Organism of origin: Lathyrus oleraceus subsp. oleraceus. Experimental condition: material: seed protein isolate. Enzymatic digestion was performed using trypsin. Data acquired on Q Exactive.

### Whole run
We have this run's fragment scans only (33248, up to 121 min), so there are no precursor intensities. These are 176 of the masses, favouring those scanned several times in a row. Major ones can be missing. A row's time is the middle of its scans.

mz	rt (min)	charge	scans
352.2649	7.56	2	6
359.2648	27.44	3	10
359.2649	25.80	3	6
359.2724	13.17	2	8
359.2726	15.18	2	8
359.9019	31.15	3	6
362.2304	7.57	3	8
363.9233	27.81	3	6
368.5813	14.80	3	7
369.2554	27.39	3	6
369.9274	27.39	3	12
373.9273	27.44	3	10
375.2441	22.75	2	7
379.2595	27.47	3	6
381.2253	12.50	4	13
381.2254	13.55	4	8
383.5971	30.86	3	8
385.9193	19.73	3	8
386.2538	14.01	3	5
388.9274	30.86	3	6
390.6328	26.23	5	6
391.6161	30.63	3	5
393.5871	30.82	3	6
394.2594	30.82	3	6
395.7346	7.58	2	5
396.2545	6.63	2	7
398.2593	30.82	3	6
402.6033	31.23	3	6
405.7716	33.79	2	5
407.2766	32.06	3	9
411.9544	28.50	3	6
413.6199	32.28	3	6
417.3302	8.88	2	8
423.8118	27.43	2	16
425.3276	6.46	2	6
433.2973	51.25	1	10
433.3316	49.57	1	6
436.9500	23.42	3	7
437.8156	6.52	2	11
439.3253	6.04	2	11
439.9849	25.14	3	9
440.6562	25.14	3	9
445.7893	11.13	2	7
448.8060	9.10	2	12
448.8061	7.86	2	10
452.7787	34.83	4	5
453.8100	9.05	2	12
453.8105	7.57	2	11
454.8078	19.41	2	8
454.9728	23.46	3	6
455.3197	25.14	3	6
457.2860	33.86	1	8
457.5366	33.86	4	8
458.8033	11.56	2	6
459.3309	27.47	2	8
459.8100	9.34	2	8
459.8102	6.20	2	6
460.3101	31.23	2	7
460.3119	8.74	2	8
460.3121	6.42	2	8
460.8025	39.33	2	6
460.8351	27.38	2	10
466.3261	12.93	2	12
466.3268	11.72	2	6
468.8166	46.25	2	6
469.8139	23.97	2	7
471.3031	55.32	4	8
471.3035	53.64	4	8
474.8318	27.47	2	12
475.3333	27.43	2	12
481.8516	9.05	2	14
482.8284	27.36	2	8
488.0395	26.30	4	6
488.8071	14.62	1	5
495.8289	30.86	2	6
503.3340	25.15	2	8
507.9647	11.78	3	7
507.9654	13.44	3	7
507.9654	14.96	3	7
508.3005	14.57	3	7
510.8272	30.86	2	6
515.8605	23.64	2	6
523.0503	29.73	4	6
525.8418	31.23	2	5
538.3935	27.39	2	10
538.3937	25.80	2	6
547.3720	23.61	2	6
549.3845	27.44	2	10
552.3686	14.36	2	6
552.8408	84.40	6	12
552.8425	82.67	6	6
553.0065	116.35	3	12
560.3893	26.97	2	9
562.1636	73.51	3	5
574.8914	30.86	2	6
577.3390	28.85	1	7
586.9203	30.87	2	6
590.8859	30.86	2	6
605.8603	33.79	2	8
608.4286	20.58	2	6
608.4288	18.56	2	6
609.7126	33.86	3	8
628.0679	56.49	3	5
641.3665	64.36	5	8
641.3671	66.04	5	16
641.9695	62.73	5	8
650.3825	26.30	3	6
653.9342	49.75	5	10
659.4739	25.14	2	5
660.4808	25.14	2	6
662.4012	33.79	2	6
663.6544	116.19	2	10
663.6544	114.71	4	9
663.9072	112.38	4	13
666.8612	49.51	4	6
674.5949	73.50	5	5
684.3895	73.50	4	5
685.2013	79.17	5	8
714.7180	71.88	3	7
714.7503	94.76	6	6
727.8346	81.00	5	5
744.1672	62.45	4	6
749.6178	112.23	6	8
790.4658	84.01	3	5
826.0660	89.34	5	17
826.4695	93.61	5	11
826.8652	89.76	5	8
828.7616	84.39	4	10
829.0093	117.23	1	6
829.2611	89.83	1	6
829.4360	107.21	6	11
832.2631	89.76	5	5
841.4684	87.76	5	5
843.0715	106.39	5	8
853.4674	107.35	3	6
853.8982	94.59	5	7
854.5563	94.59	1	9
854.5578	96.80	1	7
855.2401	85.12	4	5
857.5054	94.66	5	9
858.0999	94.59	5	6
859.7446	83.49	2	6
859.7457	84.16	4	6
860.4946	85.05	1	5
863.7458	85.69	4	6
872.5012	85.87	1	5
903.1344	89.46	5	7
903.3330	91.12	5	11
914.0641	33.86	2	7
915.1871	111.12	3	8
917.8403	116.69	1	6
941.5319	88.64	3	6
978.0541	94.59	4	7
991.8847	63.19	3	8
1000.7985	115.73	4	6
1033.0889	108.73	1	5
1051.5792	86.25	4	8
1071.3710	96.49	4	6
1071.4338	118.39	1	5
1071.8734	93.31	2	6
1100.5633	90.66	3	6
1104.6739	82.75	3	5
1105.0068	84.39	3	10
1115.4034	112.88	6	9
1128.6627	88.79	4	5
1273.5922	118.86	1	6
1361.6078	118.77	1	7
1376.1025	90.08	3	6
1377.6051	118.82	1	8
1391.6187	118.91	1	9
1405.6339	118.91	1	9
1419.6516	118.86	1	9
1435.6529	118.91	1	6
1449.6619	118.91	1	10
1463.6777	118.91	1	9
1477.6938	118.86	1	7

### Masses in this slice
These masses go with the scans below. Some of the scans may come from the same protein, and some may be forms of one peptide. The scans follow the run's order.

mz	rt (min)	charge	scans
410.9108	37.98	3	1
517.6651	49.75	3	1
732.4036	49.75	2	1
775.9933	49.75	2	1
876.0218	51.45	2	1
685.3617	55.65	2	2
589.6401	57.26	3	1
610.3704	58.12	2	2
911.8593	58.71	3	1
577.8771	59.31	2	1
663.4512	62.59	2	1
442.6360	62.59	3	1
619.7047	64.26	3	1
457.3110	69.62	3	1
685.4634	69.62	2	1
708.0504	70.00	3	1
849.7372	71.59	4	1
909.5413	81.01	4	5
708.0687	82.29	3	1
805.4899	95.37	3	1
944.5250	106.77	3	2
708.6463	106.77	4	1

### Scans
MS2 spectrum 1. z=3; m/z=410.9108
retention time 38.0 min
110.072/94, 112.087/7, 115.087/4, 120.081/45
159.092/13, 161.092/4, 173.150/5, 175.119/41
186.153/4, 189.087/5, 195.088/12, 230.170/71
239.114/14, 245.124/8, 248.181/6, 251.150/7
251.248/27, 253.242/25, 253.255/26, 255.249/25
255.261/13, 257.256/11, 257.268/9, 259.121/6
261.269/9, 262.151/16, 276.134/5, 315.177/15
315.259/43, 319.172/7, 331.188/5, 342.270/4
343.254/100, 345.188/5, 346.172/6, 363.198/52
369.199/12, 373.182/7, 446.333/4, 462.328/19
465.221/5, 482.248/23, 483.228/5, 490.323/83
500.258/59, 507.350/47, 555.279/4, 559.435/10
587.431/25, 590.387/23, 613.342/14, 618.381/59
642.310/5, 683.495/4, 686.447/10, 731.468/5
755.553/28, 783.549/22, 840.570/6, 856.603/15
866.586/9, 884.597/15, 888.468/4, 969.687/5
Marked peaks: [(343.254, "b1+"), (110.072, "H immonium"), (490.323, "b2+"), (230.170, "whole tag"), (500.258, "y4+"), (618.381, "b3+"), (363.198, "y3+"), (120.081, "F immonium"), (315.259, "a1+"), (175.119, "y1+"), (590.387, "a3+"), (482.248, "y4-H2O+"), (462.328, "a2+"), (262.151, "y2+"), (239.114, "internal HT"), (613.342, "y5+"), (245.124, "y2-NH3+"), (251.150, "internal IH"), (112.087, "R-NH3 immonium"), (346.172, "y3-NH3+"), (345.188, "y3-H2O+"), (731.468, "b4+"), (189.087, "internal TS"), (276.134, "internal FQ"), (483.228, "y4-NH3+"), (888.468, "y7+"), (161.092, "internal TS-CO")]
Leading candidate: (tmt)-IFQIHTSR
Confidence in the match: very high
Source protein: 26S proteasome regulatory subunit 4 A (KIW84_061794, A0A9D4W3D9)
Likely interfering peptide: (tmt)-K(tmt)PVTLSWGHR (4+, m/z 410.50): y3+ 369.199, y4+ 555.279, y5+ 642.310, b3+ 783.549, b4+ 884.597

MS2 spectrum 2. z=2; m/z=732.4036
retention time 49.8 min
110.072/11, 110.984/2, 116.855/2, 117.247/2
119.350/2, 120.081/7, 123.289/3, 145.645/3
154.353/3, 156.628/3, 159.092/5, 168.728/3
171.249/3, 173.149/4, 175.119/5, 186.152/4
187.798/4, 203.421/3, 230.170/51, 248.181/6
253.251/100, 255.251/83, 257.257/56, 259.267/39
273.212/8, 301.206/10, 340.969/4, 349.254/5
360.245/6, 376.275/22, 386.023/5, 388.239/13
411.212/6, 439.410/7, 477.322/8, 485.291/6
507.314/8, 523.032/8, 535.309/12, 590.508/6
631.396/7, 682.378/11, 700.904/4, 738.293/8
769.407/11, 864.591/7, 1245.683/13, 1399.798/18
Marked peaks: [(230.170, "whole tag"), (376.275, "y1+"), (388.239, "b2+"), (535.309, "b3+"), (682.378, "b4+"), (769.407, "b5+"), (301.206, "b1+"), (477.322, "y2+"), (507.314, "a3+"), (273.212, "a1+"), (631.396, "y4-CH4SO+"), (120.081, "F immonium"), (360.245, "a2+")]
Leading candidate: (tmt)-ASFFSAM(ox)TK(tmt)
Confidence in the match: very high
Source protein: Pyruvate kinase (KIW84_062138, A0A9D4W506)

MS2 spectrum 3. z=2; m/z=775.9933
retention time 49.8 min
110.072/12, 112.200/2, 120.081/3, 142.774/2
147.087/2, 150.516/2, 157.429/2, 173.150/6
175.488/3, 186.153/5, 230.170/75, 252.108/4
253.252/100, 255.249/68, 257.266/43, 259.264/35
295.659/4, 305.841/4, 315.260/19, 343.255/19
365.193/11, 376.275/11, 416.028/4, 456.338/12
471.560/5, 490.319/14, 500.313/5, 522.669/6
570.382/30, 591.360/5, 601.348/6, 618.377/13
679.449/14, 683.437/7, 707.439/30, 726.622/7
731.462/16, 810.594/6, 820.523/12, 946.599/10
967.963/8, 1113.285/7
Marked peaks: [(230.170, "whole tag"), (707.439, "b4+"), (570.382, "b3+"), (343.255, "b1+"), (315.260, "a1+"), (731.462, "y4+"), (679.449, "a4+"), (490.319, "y2+"), (618.377, "y3+"), (820.523, "b5+"), (110.072, "H immonium"), (456.338, "b2+"), (365.193, "internal LNH"), (376.275, "y1+"), (601.348, "y3-NH3+")]
Leading candidate: (tmt)-ILNHLIQNK(tmt)
Confidence in the match: very high
Source protein: UTP--glucose-1-phosphate uridylyltransferase (KIW84_054109, A0A9D4WWS8)

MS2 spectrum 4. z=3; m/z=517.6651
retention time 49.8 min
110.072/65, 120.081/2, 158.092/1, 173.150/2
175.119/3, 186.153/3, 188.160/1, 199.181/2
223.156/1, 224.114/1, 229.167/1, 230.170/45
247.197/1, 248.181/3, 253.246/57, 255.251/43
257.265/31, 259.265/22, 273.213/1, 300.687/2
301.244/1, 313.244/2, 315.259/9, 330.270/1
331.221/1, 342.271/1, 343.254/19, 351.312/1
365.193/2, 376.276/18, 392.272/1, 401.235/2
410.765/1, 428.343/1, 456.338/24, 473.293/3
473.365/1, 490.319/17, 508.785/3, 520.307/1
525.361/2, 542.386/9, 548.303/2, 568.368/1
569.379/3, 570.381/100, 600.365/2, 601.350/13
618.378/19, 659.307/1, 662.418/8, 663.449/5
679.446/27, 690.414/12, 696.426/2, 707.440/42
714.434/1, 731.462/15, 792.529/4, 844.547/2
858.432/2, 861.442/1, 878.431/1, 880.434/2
The same neutral mass as scan 3, at another charge and at about the same time. Shared peaks include scan 3's b1+, b2+, b3+, b4+, y1+, y2+, y3+ and y4+.
Marked peaks: [(570.381, "b3+"), (110.072, "H immonium"), (230.170, "whole tag"), (707.440, "b4+"), (679.446, "a4+"), (456.338, "b2+"), (343.254, "b1+"), (618.378, "y3+"), (376.276, "y1+"), (490.319, "y2+"), (731.462, "y4+"), (601.350, "y3-NH3+"), (690.414, "b4-NH3+"), (542.386, "a3+"), (315.259, "a1+"), (473.293, "y2-NH3+"), (844.547, "y5+"), (600.365, "y3-H2O+"), (365.193, "internal LNH"), (410.765, "b5++"), (714.434, "y4-NH3+"), (428.343, "a2+")]
Leading candidate: (tmt)-ILNHLIQNK(tmt)
Confidence in the match: very high
Source protein: UTP--glucose-1-phosphate uridylyltransferase (KIW84_054109, A0A9D4WWS8)

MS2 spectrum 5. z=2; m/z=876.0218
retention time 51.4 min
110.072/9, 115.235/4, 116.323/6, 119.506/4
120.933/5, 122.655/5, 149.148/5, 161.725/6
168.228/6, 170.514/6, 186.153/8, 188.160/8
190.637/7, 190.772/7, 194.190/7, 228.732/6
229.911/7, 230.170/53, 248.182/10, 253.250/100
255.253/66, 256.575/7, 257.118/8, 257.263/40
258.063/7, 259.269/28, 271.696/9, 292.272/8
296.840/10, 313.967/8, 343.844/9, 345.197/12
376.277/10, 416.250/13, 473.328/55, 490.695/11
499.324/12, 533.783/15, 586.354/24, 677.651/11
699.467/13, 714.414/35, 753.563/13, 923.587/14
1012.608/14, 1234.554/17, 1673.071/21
Marked peaks: [(473.328, "y2+"), (230.170, "whole tag"), (714.414, "b4+"), (586.354, "b3+"), (533.783, "b8++"), (416.250, "b1+"), (376.277, "y1+"), (110.072, "H immonium")]
Leading candidate: (tmt)-WGLQAGHSVLPK(tmt)
Confidence in the match: moderate
Source protein: NADPH-dependent aldo-keto reductase (KIW84_076560, A0A9D4W070), if the peptide is right

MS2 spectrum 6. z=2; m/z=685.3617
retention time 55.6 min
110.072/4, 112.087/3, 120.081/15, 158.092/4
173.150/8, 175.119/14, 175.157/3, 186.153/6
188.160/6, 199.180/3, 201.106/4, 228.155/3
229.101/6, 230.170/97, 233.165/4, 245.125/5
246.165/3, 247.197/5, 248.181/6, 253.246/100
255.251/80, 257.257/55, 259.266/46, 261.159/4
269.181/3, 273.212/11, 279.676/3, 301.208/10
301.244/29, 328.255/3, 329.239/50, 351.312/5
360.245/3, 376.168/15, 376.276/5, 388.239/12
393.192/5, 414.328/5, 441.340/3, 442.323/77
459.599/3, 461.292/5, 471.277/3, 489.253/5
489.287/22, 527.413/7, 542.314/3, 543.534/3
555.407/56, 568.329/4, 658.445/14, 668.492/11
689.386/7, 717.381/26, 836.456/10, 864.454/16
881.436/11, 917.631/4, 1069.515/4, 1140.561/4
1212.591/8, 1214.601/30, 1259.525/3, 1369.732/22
Marked peaks: [(230.170, "whole tag"), (717.381, "b5+"), (489.287, "b3+"), (864.454, "b6+"), (376.168, "y3-NH3+"), (120.081, "F immonium"), (175.119, "y1+"), (388.239, "b2+"), (881.436, "y7+"), (273.212, "a1+"), (836.456, "a6+"), (301.208, "b1+"), (689.386, "a5+"), (393.192, "y3+"), (461.292, "a3+"), (245.125, "y2-NH3+"), (489.253, "y4-NH3+"), (1069.515, "y9+"), (158.092, "y1-NH3+"), (568.329, "b4-H2O+"), (471.277, "b3-H2O+"), (360.245, "a2+"), (112.087, "R-NH3 immonium")]
Leading candidate: (tmt)-ASTPMFLMSR
Confidence in the match: very high
Source protein: Asparagine synthetase [glutamine-hydrolyzing] (KIW84_052709, A0A9D5ACB3)

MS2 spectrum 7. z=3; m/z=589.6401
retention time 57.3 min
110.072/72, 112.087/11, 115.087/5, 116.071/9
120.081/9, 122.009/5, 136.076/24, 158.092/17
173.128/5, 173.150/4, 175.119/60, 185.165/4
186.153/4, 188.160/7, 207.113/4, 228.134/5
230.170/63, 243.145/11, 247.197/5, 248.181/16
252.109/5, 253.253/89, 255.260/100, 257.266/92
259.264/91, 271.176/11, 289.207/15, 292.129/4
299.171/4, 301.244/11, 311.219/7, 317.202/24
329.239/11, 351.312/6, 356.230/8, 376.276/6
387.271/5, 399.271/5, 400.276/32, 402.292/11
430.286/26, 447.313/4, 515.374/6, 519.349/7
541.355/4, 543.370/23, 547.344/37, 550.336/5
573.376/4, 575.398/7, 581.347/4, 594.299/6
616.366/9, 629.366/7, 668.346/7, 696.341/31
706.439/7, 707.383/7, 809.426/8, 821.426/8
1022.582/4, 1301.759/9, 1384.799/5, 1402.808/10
Marked peaks: [(110.072, "H immonium"), (230.170, "whole tag"), (175.119, "y1+"), (547.344, "b3+"), (400.276, "b2+"), (696.341, "b4+"), (136.076, "Y immonium"), (158.092, "y1-NH3+"), (329.239, "b1+"), (112.087, "R-NH3 immonium"), (301.244, "a1+"), (120.081, "F immonium"), (809.426, "b5+"), (821.426, "y7+"), (519.349, "a3+"), (668.346, "a4+"), (707.383, "y6+"), (594.299, "y5+"), (299.171, "internal NIA")]
Leading candidate: [+229.1629]-VAFC[+45.9877]IHNIAYQGR
Confidence in the match: high
Source protein: Granule-bound starch synthase 1, chloroplastic/amyloplastic (Q43092)

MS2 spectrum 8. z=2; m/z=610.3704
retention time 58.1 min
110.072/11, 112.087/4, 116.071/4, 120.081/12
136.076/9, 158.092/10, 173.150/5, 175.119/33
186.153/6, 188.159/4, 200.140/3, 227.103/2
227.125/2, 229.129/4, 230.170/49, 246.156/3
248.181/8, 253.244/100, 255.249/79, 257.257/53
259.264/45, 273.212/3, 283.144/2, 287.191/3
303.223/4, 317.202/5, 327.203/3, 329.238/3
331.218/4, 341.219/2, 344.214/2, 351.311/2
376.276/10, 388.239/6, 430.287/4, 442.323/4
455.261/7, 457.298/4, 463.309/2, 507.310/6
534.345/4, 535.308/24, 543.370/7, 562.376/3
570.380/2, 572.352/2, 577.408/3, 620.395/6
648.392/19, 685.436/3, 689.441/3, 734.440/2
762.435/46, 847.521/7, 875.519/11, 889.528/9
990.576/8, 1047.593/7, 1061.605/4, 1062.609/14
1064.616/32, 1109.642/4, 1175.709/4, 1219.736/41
Marked peaks: [(230.170, "whole tag"), (762.435, "b5+"), (1219.736, "p+"), (175.119, "y1+"), (535.308, "b3+"), (648.392, "b4+"), (120.081, "F immonium"), (875.519, "b6+"), (158.092, "y1-NH3+"), (889.528, "y8+"), (847.521, "a6+"), (388.239, "b2+"), (620.395, "a4+"), (507.310, "a3+"), (229.129, "y2-NH3+"), (303.223, "a1+"), (331.218, "b1+"), (112.087, "R-NH3 immonium"), (685.436, "y6+"), (246.156, "y2+"), (327.203, "internal NLV"), (734.440, "a5+"), (341.219, "internal INL"), (572.352, "y5+")]
Leading candidate: (tmt)-TGFINLVAR
Confidence in the match: very high
Source protein: UTP--glucose-1-phosphate uridylyltransferase (KIW84_054109, A0A9D4WWS8)

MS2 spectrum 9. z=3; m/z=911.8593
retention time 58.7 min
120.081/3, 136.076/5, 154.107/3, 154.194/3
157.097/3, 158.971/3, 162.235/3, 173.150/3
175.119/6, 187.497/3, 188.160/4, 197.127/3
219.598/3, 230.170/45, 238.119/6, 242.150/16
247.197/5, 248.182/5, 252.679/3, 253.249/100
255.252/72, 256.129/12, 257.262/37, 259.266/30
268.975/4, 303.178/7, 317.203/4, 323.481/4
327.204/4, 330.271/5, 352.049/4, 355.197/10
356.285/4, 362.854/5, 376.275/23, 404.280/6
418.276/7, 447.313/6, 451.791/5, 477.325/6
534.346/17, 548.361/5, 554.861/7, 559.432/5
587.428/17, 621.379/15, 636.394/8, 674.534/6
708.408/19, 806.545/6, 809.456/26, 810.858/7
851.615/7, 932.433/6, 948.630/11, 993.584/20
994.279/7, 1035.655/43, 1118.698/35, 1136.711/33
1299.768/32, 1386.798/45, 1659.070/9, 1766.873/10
Marked peaks: [(230.170, "whole tag"), (1386.798, "b8+"), (1035.655, "b5+"), (1118.698, "b6-H2O+"), (1136.711, "b6+"), (1299.768, "b7+"), (809.456, "y6+"), (376.275, "y1+"), (993.584, "y8+"), (708.408, "y5+"), (534.346, "y3+"), (587.428, "b1+"), (621.379, "y4+"), (256.129, "internal PTG"), (948.630, "b4+"), (355.197, "internal PTGV"), (418.276, "b3++"), (477.325, "y2+"), (238.119, "internal PTG-H2O"), (559.432, "a1+"), (136.076, "Y immonium"), (157.097, "internal GV"), (120.081, "F immonium")]
Leading candidate: (tmt)-K(tmt)FTISTYSPTGVAITSSGTK(tmt)
Confidence in the match: very high
Source protein: Outer plastidial membrane protein porin (POR1, P42054)

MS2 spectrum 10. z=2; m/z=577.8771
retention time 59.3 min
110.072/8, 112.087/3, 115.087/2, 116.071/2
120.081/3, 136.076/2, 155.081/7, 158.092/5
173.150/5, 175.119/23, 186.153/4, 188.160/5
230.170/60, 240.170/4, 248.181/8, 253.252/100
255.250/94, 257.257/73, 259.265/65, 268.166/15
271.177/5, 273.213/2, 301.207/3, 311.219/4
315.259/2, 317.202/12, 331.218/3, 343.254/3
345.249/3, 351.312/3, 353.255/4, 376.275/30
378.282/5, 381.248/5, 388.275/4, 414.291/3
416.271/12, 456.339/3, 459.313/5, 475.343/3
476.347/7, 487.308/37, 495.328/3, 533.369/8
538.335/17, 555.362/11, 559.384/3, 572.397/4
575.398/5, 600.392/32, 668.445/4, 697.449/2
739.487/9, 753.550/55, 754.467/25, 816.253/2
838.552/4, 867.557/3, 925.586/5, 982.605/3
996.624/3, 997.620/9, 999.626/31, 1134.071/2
Marked peaks: [(230.170, "whole tag"), (487.308, "b3+"), (600.392, "b4+"), (754.467, "b6+"), (175.119, "y1+"), (538.335, "y5-NH3+"), (268.166, "internal LPG"), (317.202, "b1+"), (416.271, "b2+"), (555.362, "y5+"), (739.487, "y7+"), (381.248, "internal VALP"), (271.177, "y2-NH3+"), (158.092, "y1-NH3+"), (459.313, "a3+"), (838.552, "y8+"), (388.275, "a2+"), (572.397, "a4+"), (668.445, "y6+"), (867.557, "b7+"), (112.087, "R-NH3 immonium"), (697.449, "b5+")]
Leading candidate: (tmt)-SVALPGLLR
Confidence in the match: very high
Source protein: Uncharacterized protein (KIW84_032378, A0A9D5AWI5)

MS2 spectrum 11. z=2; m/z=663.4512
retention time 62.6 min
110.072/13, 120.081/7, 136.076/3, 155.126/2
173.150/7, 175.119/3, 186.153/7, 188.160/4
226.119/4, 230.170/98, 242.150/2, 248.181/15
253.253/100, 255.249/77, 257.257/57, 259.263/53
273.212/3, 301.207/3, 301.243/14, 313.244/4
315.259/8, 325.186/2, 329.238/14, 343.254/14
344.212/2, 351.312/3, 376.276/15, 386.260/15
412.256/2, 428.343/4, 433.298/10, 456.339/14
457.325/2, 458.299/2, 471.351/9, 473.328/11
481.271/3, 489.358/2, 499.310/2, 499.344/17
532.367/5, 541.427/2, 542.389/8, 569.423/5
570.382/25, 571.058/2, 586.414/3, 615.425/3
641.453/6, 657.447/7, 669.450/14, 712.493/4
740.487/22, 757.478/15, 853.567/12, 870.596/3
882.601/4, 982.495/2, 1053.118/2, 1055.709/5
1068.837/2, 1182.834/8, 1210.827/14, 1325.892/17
Marked peaks: [(230.170, "whole tag"), (570.382, "b4+"), (740.487, "b6+"), (1325.892, "p+"), (499.344, "b3+"), (386.260, "b2+"), (301.243, "a1+"), (669.450, "b5+"), (329.238, "b1+"), (1210.827, "b8+"), (853.567, "b7+"), (473.328, "y2+"), (471.351, "a3+"), (542.389, "a4+"), (1182.834, "a8+"), (657.447, "y4+"), (641.453, "a5+"), (712.493, "a6+"), (586.414, "y3+"), (242.150, "internal GLA")]
Leading candidate: (tmt)-VGLAVALK(tmt)P
Confidence in the match: very high
Source protein: Uncharacterized protein (KIW84_043896, A0A9D4XIS5)

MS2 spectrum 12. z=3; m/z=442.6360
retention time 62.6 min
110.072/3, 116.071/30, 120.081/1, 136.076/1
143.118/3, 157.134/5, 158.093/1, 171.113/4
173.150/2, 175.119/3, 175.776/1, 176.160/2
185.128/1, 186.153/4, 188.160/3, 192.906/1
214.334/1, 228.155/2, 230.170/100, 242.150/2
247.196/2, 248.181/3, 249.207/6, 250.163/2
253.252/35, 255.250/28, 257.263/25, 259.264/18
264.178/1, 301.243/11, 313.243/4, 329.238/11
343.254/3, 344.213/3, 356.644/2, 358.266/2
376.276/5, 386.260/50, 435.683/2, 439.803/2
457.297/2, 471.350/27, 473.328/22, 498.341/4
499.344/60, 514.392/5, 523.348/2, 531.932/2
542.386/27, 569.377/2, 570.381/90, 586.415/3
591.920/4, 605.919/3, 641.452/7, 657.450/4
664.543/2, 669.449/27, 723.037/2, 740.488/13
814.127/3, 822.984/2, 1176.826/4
Same neutral mass as scan 11, in a different charge state and at about the same time. The peaks in common include scan 11's b2+, b3+, b4+, b5+, b6+, y2+, y3+ and y4+.
Marked peaks: [(230.170, "whole tag"), (570.381, "b4+"), (499.344, "b3+"), (386.260, "b2+"), (116.071, "y1+"), (542.386, "a4+"), (669.449, "b5+"), (471.350, "a3+"), (473.328, "y2+"), (740.488, "b6+"), (301.243, "a1+"), (329.238, "b1+"), (641.452, "a5+"), (157.134, "internal LA-CO"), (657.450, "y4+"), (171.113, "internal GL"), (605.919, "b8++"), (143.118, "internal GL-CO"), (586.415, "y3+"), (242.150, "internal GLA"), (358.266, "a2+"), (185.128, "internal LA")]
Leading candidate: (tmt)-VGLAVALK(tmt)P
Confidence in the match: very high
Source protein: Uncharacterized protein (KIW84_043896, A0A9D4XIS5)

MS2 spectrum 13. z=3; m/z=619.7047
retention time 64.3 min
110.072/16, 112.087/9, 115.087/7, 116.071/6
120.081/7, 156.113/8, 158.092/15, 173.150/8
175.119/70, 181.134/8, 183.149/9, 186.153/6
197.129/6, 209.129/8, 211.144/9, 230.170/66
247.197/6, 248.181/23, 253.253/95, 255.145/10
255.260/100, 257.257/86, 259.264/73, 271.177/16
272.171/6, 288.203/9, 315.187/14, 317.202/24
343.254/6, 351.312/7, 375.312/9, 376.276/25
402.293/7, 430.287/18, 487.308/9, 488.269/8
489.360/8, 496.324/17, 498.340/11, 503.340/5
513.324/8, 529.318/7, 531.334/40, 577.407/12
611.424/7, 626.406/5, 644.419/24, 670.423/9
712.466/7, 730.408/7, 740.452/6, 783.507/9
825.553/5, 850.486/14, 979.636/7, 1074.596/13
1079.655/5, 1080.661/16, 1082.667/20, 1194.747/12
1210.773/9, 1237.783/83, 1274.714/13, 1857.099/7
Marked peaks: [(175.119, "y1+"), (230.170, "whole tag"), (158.092, "y1-NH3+"), (315.187, "b3-NH3++"), (1074.596, "b7+"), (1274.714, "b9+"), (255.145, "y2-NH3+"), (670.423, "y6+"), (112.087, "R-NH3 immonium"), (783.507, "y7+"), (488.269, "b6++"), (730.408, "b4-NH3+"), (979.636, "y9+"), (1857.099, "p+"), (272.171, "y2+")]
Leading candidate: (tmt)-YRPTMPVLSVVIPR
Confidence in the match: very high
Source protein: Pyruvate kinase (KIW84_062138, A0A9D4W506)

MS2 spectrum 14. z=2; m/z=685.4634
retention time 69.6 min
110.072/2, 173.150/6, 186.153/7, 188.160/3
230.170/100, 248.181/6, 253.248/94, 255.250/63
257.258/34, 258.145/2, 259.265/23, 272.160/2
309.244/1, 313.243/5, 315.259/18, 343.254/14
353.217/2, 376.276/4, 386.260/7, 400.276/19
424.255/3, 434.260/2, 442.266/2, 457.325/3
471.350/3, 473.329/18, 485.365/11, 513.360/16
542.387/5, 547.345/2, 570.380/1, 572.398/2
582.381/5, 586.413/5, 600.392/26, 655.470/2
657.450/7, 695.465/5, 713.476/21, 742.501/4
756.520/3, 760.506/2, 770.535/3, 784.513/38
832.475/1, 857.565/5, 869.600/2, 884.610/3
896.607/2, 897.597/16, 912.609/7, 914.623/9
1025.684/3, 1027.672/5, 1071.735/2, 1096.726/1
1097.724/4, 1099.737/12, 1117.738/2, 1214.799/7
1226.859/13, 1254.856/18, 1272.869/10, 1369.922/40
Marked peaks: [(230.170, "whole tag"), (1369.922, "p+"), (784.513, "b6+"), (600.392, "b4+"), (713.476, "b5+"), (400.276, "b2+"), (315.259, "a1+"), (1254.856, "b8+"), (473.329, "y2+"), (897.597, "b7+"), (513.360, "b3+"), (343.254, "b1+"), (1226.859, "a8+"), (485.365, "a3+"), (657.450, "y4+"), (1027.672, "y8+"), (586.413, "y3+"), (582.381, "b4-H2O+"), (542.387, "internal ALK(tmt)"), (695.465, "b5-H2O+"), (857.565, "y6+"), (770.535, "y5+"), (756.520, "a6+"), (572.398, "a4+"), (272.160, "internal SLA"), (655.470, "internal LALK(tmt)"), (869.600, "a7+"), (258.145, "internal GLS")]
Leading candidate: (tmt)-IGLSLALK(tmt)P
Confidence in the match: very high
Source protein: Outer plastidial membrane protein porin (POR1, P42054)

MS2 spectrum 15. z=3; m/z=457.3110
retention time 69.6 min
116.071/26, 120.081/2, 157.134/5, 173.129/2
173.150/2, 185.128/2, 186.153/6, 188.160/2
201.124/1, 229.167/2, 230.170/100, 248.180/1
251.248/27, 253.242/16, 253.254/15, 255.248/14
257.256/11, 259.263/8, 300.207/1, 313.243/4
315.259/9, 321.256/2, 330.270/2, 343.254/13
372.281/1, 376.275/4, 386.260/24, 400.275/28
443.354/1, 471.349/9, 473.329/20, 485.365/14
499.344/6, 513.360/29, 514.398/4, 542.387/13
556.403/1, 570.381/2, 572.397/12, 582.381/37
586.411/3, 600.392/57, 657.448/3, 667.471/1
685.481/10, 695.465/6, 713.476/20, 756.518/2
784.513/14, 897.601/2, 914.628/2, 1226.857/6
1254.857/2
The same neutral mass as scan 14, at another charge and at about the same time. The peaks in common include that scan's b4+, b5+, b6+, b7+, b8+, y2+, y3+ and y4+.
Marked peaks: [(230.170, "whole tag"), (600.392, "b4+"), (582.381, "b4-H2O+"), (513.360, "b3+"), (400.275, "b2+"), (116.071, "y1+"), (713.476, "b5+"), (473.329, "y2+"), (485.365, "a3+"), (784.513, "b6+"), (343.254, "b1+"), (542.387, "internal ALK(tmt)"), (572.397, "a4+"), (685.481, "a5+"), (471.349, "internal LK(tmt)"), (315.259, "a1+"), (695.465, "b5-H2O+"), (1226.857, "a8+"), (157.134, "internal LA-CO"), (586.411, "y3+"), (657.448, "y4+"), (1254.857, "b8+"), (185.128, "internal LA"), (173.129, "internal LS-CO"), (756.518, "a6+"), (897.601, "b7+"), (372.281, "a2+"), (443.354, "internal LK(tmt)-CO"), (201.124, "internal LS")]
Leading candidate: (tmt)-IGLSLALK(tmt)P
Confidence in the match: very high
Source protein: Outer plastidial membrane protein porin (POR1, P42054)

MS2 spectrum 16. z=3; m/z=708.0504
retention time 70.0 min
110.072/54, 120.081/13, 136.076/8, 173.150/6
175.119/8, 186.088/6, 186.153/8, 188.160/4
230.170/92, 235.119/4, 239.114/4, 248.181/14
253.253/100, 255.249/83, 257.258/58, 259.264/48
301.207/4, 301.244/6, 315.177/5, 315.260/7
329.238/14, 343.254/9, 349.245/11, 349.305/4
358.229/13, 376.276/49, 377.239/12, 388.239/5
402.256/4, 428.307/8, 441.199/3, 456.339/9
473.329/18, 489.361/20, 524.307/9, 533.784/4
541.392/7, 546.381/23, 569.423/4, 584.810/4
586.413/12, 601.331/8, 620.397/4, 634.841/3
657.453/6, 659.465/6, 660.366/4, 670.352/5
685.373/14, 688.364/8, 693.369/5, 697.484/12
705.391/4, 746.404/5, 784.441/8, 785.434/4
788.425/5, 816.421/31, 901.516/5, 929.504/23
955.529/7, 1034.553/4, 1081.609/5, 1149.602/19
Marked peaks: [(230.170, "whole tag"), (110.072, "H immonium"), (376.276, "y1+"), (816.421, "b5+"), (929.504, "b6+"), (546.381, "y3+"), (489.361, "y2+"), (1149.602, "b8-H2O+"), (358.229, "b1+"), (120.081, "F immonium"), (688.364, "b4+"), (601.331, "b3+"), (955.529, "y6+"), (659.465, "y4+"), (788.425, "a5+"), (670.352, "b4-H2O+"), (660.366, "a4+"), (533.784, "b7++")]
Leading candidate: [+229.1629]-QWGSQLHTFC[+45.9877]IGLK[+229.1629]
Confidence in the match: high
Source protein: Asparagine synthetase [glutamine-hydrolyzing] (KIW84_052709, A0A9D5ACB3)

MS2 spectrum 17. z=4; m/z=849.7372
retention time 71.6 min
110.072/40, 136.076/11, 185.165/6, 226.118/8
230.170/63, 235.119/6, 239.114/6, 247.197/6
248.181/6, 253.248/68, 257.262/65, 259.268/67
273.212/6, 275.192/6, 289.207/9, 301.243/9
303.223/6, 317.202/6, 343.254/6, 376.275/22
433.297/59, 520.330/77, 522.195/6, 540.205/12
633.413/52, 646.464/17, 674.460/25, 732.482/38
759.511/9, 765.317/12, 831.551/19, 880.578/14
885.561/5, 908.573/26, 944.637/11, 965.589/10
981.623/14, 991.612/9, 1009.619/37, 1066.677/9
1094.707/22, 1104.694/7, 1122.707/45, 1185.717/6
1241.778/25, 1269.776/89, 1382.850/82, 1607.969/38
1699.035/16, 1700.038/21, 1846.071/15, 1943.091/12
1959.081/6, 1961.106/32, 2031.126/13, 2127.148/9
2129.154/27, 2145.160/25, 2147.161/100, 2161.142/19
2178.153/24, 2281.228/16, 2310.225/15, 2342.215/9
Marked peaks: none made
Leading candidate: no confident match

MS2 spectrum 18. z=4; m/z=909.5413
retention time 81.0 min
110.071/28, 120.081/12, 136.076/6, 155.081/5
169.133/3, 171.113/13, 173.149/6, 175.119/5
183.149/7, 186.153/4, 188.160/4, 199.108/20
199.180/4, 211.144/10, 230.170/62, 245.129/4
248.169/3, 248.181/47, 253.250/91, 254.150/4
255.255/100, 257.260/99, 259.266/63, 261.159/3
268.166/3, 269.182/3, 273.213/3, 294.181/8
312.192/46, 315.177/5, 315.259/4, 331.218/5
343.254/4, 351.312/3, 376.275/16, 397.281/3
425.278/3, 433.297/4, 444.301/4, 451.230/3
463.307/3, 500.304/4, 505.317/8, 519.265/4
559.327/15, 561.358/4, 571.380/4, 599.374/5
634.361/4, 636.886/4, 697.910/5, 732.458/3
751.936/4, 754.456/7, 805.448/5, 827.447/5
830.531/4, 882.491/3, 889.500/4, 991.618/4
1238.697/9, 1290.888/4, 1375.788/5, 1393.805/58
Marked peaks: none made
Leading candidate: no peptide assigned

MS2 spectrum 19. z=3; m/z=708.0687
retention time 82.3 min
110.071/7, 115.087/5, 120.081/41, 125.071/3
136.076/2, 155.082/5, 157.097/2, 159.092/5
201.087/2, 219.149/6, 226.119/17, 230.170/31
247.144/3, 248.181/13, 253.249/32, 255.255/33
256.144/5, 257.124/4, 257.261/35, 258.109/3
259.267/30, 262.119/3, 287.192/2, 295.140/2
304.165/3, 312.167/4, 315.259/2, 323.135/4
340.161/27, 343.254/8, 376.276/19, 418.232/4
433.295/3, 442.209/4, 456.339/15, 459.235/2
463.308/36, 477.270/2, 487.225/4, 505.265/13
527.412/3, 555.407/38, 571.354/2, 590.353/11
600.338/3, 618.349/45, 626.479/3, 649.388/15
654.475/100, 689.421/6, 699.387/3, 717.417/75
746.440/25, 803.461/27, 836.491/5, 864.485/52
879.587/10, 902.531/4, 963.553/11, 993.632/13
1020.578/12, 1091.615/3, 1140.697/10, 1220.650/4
Marked peaks: [(717.417, "b5+"), (864.485, "b6+"), (618.349, "b4+"), (120.081, "F immonium"), (463.308, "y2+"), (230.170, "whole tag"), (803.461, "y5+"), (746.440, "y4+"), (376.276, "y1+"), (649.388, "y3+"), (505.265, "b3+"), (1020.578, "b8+"), (590.353, "a4+"), (963.553, "b7+"), (689.421, "a5+"), (219.149, "internal VF-CO"), (155.082, "internal GP"), (836.491, "a6+"), (159.092, "W immonium"), (418.232, "b2+"), (902.531, "y6+"), (1220.650, "b10+"), (1091.615, "b9+"), (247.144, "internal VF"), (304.165, "internal FVG"), (258.109, "internal GAE"), (600.338, "b4-H2O+"), (287.192, "b1+"), (477.270, "a3+"), (157.097, "internal VG"), (201.087, "internal AE")]
Leading candidate: (tmt)-GMSLVFVGAEVGPWSK(tmt)
Confidence in the match: very high
Source protein: Granule-bound starch synthase 1, chloroplastic/amyloplastic (Q43092)

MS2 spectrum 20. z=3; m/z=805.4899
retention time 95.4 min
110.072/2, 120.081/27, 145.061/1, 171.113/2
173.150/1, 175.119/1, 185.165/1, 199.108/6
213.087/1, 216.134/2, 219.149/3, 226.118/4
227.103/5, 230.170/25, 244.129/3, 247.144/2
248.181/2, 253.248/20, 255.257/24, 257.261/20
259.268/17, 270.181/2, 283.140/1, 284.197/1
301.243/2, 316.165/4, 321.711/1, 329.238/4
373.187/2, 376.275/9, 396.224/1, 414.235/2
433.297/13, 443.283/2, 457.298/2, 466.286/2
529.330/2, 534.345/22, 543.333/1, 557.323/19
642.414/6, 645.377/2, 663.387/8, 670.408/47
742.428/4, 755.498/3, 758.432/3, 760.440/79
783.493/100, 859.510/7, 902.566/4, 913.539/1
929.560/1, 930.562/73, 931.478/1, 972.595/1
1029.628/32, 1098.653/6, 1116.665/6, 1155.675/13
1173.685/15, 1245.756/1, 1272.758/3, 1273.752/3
Marked peaks: [(783.493, "b5+"), (760.440, "y5+"), (930.562, "b6+"), (670.408, "b4+"), (1029.628, "b7+"), (120.081, "F immonium"), (230.170, "whole tag"), (534.345, "y3+"), (557.323, "b3+"), (1173.685, "b9+"), (1155.675, "b9-H2O+"), (433.297, "y2+"), (376.275, "y1+"), (663.387, "y4+"), (859.510, "y6+"), (1116.665, "b8+"), (642.414, "a4+"), (1098.653, "b8-H2O+"), (199.108, "internal PE-CO"), (227.103, "internal PE"), (902.566, "a6+"), (742.428, "y5-H2O+"), (329.238, "b1+"), (226.118, "internal VSG-H2O"), (755.498, "a5+"), (244.129, "internal VSG"), (1273.752, "b10+ M+1"), (1272.758, "b10+"), (219.149, "internal FV-CO"), (443.283, "b2+"), (529.330, "a3+"), (301.243, "a1+"), (171.113, "internal LG"), (270.181, "internal GVL"), (247.144, "internal FV"), (645.377, "y4-H2O+"), (284.197, "internal LGL"), (929.560, "y16++"), (145.061, "internal SG"), (913.539, "b6-NH3+"), (972.595, "y7+")]
Leading candidate: (tmt)-VNNLLFVSGVLGLVPETGK(tmt)
Confidence in the match: very high
Source protein: Uncharacterized protein (KIW84_020303, A0A9D5B3X0)

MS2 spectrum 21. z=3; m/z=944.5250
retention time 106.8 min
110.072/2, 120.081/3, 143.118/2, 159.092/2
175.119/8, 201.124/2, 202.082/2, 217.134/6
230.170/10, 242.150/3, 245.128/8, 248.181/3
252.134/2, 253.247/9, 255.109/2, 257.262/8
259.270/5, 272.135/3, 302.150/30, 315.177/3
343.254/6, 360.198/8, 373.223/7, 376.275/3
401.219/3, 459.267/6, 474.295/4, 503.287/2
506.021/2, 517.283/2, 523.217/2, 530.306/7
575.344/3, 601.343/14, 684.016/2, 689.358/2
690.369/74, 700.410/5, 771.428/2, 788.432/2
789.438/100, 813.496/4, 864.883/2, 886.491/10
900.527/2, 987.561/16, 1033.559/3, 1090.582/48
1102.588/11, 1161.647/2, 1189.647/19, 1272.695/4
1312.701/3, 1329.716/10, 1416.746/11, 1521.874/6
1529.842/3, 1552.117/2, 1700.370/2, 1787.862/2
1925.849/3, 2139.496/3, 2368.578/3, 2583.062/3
Marked peaks: [(789.438, "b5+"), (690.369, "b4+"), (1090.582, "b8+"), (302.150, "internal PFG"), (1189.647, "b9+"), (987.561, "y10+"), (601.343, "y6+"), (1416.746, "y15+"), (1102.588, "y11+"), (1329.716, "y14+"), (230.170, "whole tag"), (886.491, "b6+"), (175.119, "y1+"), (360.198, "y3+"), (245.128, "internal PF"), (530.306, "y5+"), (343.254, "b1+"), (459.267, "y4+"), (217.134, "internal PF-CO"), (700.410, "y7+"), (474.295, "b2+"), (813.496, "y8+"), (1272.695, "y13+"), (272.135, "y2-NH3+"), (1033.559, "b7+"), (120.081, "F immonium"), (1529.842, "y16+"), (242.150, "internal VAA"), (401.219, "internal VPFG"), (575.344, "b3+"), (202.082, "internal SGG"), (900.527, "y9+"), (771.428, "b5-H2O+"), (201.124, "internal LS")]
Leading candidate: (tmt)-LMTDVPFGVLLSGGLDSSLVAAVANR
Confidence in the match: very high
Source protein: Asparagine synthetase [glutamine-hydrolyzing] (KIW84_052709, A0A9D5ACB3)

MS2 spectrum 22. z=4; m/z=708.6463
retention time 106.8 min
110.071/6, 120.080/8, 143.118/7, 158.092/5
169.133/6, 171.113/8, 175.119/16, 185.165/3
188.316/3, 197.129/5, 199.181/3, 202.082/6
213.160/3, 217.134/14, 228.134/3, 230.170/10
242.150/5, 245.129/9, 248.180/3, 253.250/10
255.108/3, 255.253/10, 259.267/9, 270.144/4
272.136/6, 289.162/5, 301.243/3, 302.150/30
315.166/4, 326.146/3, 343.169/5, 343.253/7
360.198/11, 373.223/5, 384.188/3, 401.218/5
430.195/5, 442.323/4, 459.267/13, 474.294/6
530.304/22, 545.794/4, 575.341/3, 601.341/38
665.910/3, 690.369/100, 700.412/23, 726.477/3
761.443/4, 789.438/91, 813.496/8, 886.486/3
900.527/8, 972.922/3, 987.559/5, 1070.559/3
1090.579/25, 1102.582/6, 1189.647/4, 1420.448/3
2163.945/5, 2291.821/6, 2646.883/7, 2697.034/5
Same neutral mass as scan 21, in a different charge state and at about the same time. The peaks in common include that scan's y4+, y5+, y6+, y7+, y8+, y9+, y10+ and y11+.
Marked peaks: [(690.369, "b4+"), (789.438, "b5+"), (601.341, "y6+"), (302.150, "internal PFG"), (1090.579, "b8+"), (700.412, "y7+"), (530.304, "y5+"), (175.119, "y1+"), (217.134, "internal PF-CO"), (459.267, "y4+"), (360.198, "y3+"), (230.170, "whole tag"), (245.129, "internal PF"), (171.113, "internal GL"), (900.527, "y9+"), (120.080, "F immonium"), (813.496, "y8+"), (343.253, "b1+"), (143.118, "internal GL-CO"), (1102.582, "y11+"), (272.136, "y2-NH3+"), (202.082, "internal SGG"), (474.294, "b2+"), (169.133, "internal VP-CO"), (343.169, "y3-NH3+"), (987.559, "y10+"), (242.150, "internal VAA"), (158.092, "y1-NH3+"), (289.162, "y2+"), (197.129, "internal VP"), (401.218, "internal VPFG"), (761.443, "a5+"), (315.166, "internal LSGG"), (1189.647, "b9+"), (228.134, "internal GGL"), (575.341, "b3+"), (886.486, "b6+"), (213.160, "internal VL"), (185.165, "internal VL-CO")]
Leading candidate: (tmt)-LMTDVPFGVLLSGGLDSSLVAAVANR
Confidence in the match: very high
Source protein: Asparagine synthetase [glutamine-hydrolyzing] (KIW84_052709, A0A9D5ACB3)

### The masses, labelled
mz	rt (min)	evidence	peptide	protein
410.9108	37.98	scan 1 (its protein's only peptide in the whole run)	(tmt)-IFQIHTSR	26S proteasome regulatory subunit 4 A (A0A9D4W3D9) (rests on one peptide)
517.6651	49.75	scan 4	(tmt)-ILNHLIQNK(tmt)	UTP--glucose-1-phosphate uridylyltransferase (A0A9D4WWS8)
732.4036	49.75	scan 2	(tmt)-ASFFSAM(ox)TK(tmt)	Pyruvate kinase (A0A9D4W506)
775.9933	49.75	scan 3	(tmt)-ILNHLIQNK(tmt)	UTP--glucose-1-phosphate uridylyltransferase (A0A9D4WWS8)
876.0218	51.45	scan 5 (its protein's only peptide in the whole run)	(tmt)-WGLQAGHSVLPK(tmt) (uncertain)	NADPH-dependent aldo-keto reductase (A0A9D4W070), if the peptide is right (rests on one peptide)
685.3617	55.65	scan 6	(tmt)-ASTPMFLMSR	Asparagine synthetase [glutamine-hydrolyzing] (A0A9D5ACB3)
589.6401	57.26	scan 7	[+229.1629]-VAFC[+45.9877]IHNIAYQGR	Granule-bound starch synthase 1, chloroplastic/amyloplastic (Q43092)
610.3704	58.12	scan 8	(tmt)-TGFINLVAR	UTP--glucose-1-phosphate uridylyltransferase (A0A9D4WWS8)
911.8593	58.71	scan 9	(tmt)-K(tmt)FTISTYSPTGVAITSSGTK(tmt)	POR1
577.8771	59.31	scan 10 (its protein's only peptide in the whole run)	(tmt)-SVALPGLLR	Uncharacterized protein (A0A9D5AWI5) (rests on one peptide)
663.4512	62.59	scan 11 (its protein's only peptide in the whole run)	(tmt)-VGLAVALK(tmt)P	Uncharacterized protein (A0A9D4XIS5) (rests on one peptide)
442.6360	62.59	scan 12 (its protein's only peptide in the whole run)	(tmt)-VGLAVALK(tmt)P	Uncharacterized protein (A0A9D4XIS5) (rests on one peptide)
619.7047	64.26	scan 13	(tmt)-YRPTMPVLSVVIPR	Pyruvate kinase (A0A9D4W506)
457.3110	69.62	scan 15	(tmt)-IGLSLALK(tmt)P	POR1
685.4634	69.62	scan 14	(tmt)-IGLSLALK(tmt)P	POR1
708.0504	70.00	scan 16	[+229.1629]-QWGSQLHTFC[+45.9877]IGLK[+229.1629]	Asparagine synthetase [glutamine-hydrolyzing] (A0A9D5ACB3)
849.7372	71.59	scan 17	not assigned	-
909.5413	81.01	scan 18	not assigned	-
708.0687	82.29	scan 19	(tmt)-GMSLVFVGAEVGPWSK(tmt)	Granule-bound starch synthase 1, chloroplastic/amyloplastic (Q43092)
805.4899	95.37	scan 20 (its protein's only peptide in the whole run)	(tmt)-VNNLLFVSGVLGLVPETGK(tmt)	Uncharacterized protein (A0A9D5B3X0) (rests on one peptide)
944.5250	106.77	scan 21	(tmt)-LMTDVPFGVLLSGGLDSSLVAAVANR	Asparagine synthetase [glutamine-hydrolyzing] (A0A9D5ACB3)
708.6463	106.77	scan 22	(tmt)-LMTDVPFGVLLSGGLDSSLVAAVANR	Asparagine synthetase [glutamine-hydrolyzing] (A0A9D5ACB3)

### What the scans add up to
- Scans 2 and 13: 2 peptides of Pyruvate kinase (KIW84_062138, A0A9D4W506). These scans cover residues 23-31 and 429-442 of its 527 residues.
- Scans 3, 4 and 8: 2 peptides of UTP--glucose-1-phosphate uridylyltransferase (KIW84_054109, A0A9D4WWS8). These scans cover residues 33-41 and 238-246 of its 475 residues.
- Scans 6, 16, 21 and 22: 3 peptides of Asparagine synthetase [glutamine-hydrolyzing] (KIW84_052709, A0A9D5ACB3). These scans cover residues 222-247, 257-270 and 320-329 of its 570 residues.
- Scans 7 and 19: 2 peptides of Granule-bound starch synthase 1, chloroplastic/amyloplastic (Q43092). These scans cover residues 76-91 and 253-265 of its 603 residues.
- Scans 9, 14 and 15: 2 peptides of Outer plastidial membrane protein porin (POR1, P42054). These scans cover residues 28-47 and 268-276 of its 276 residues.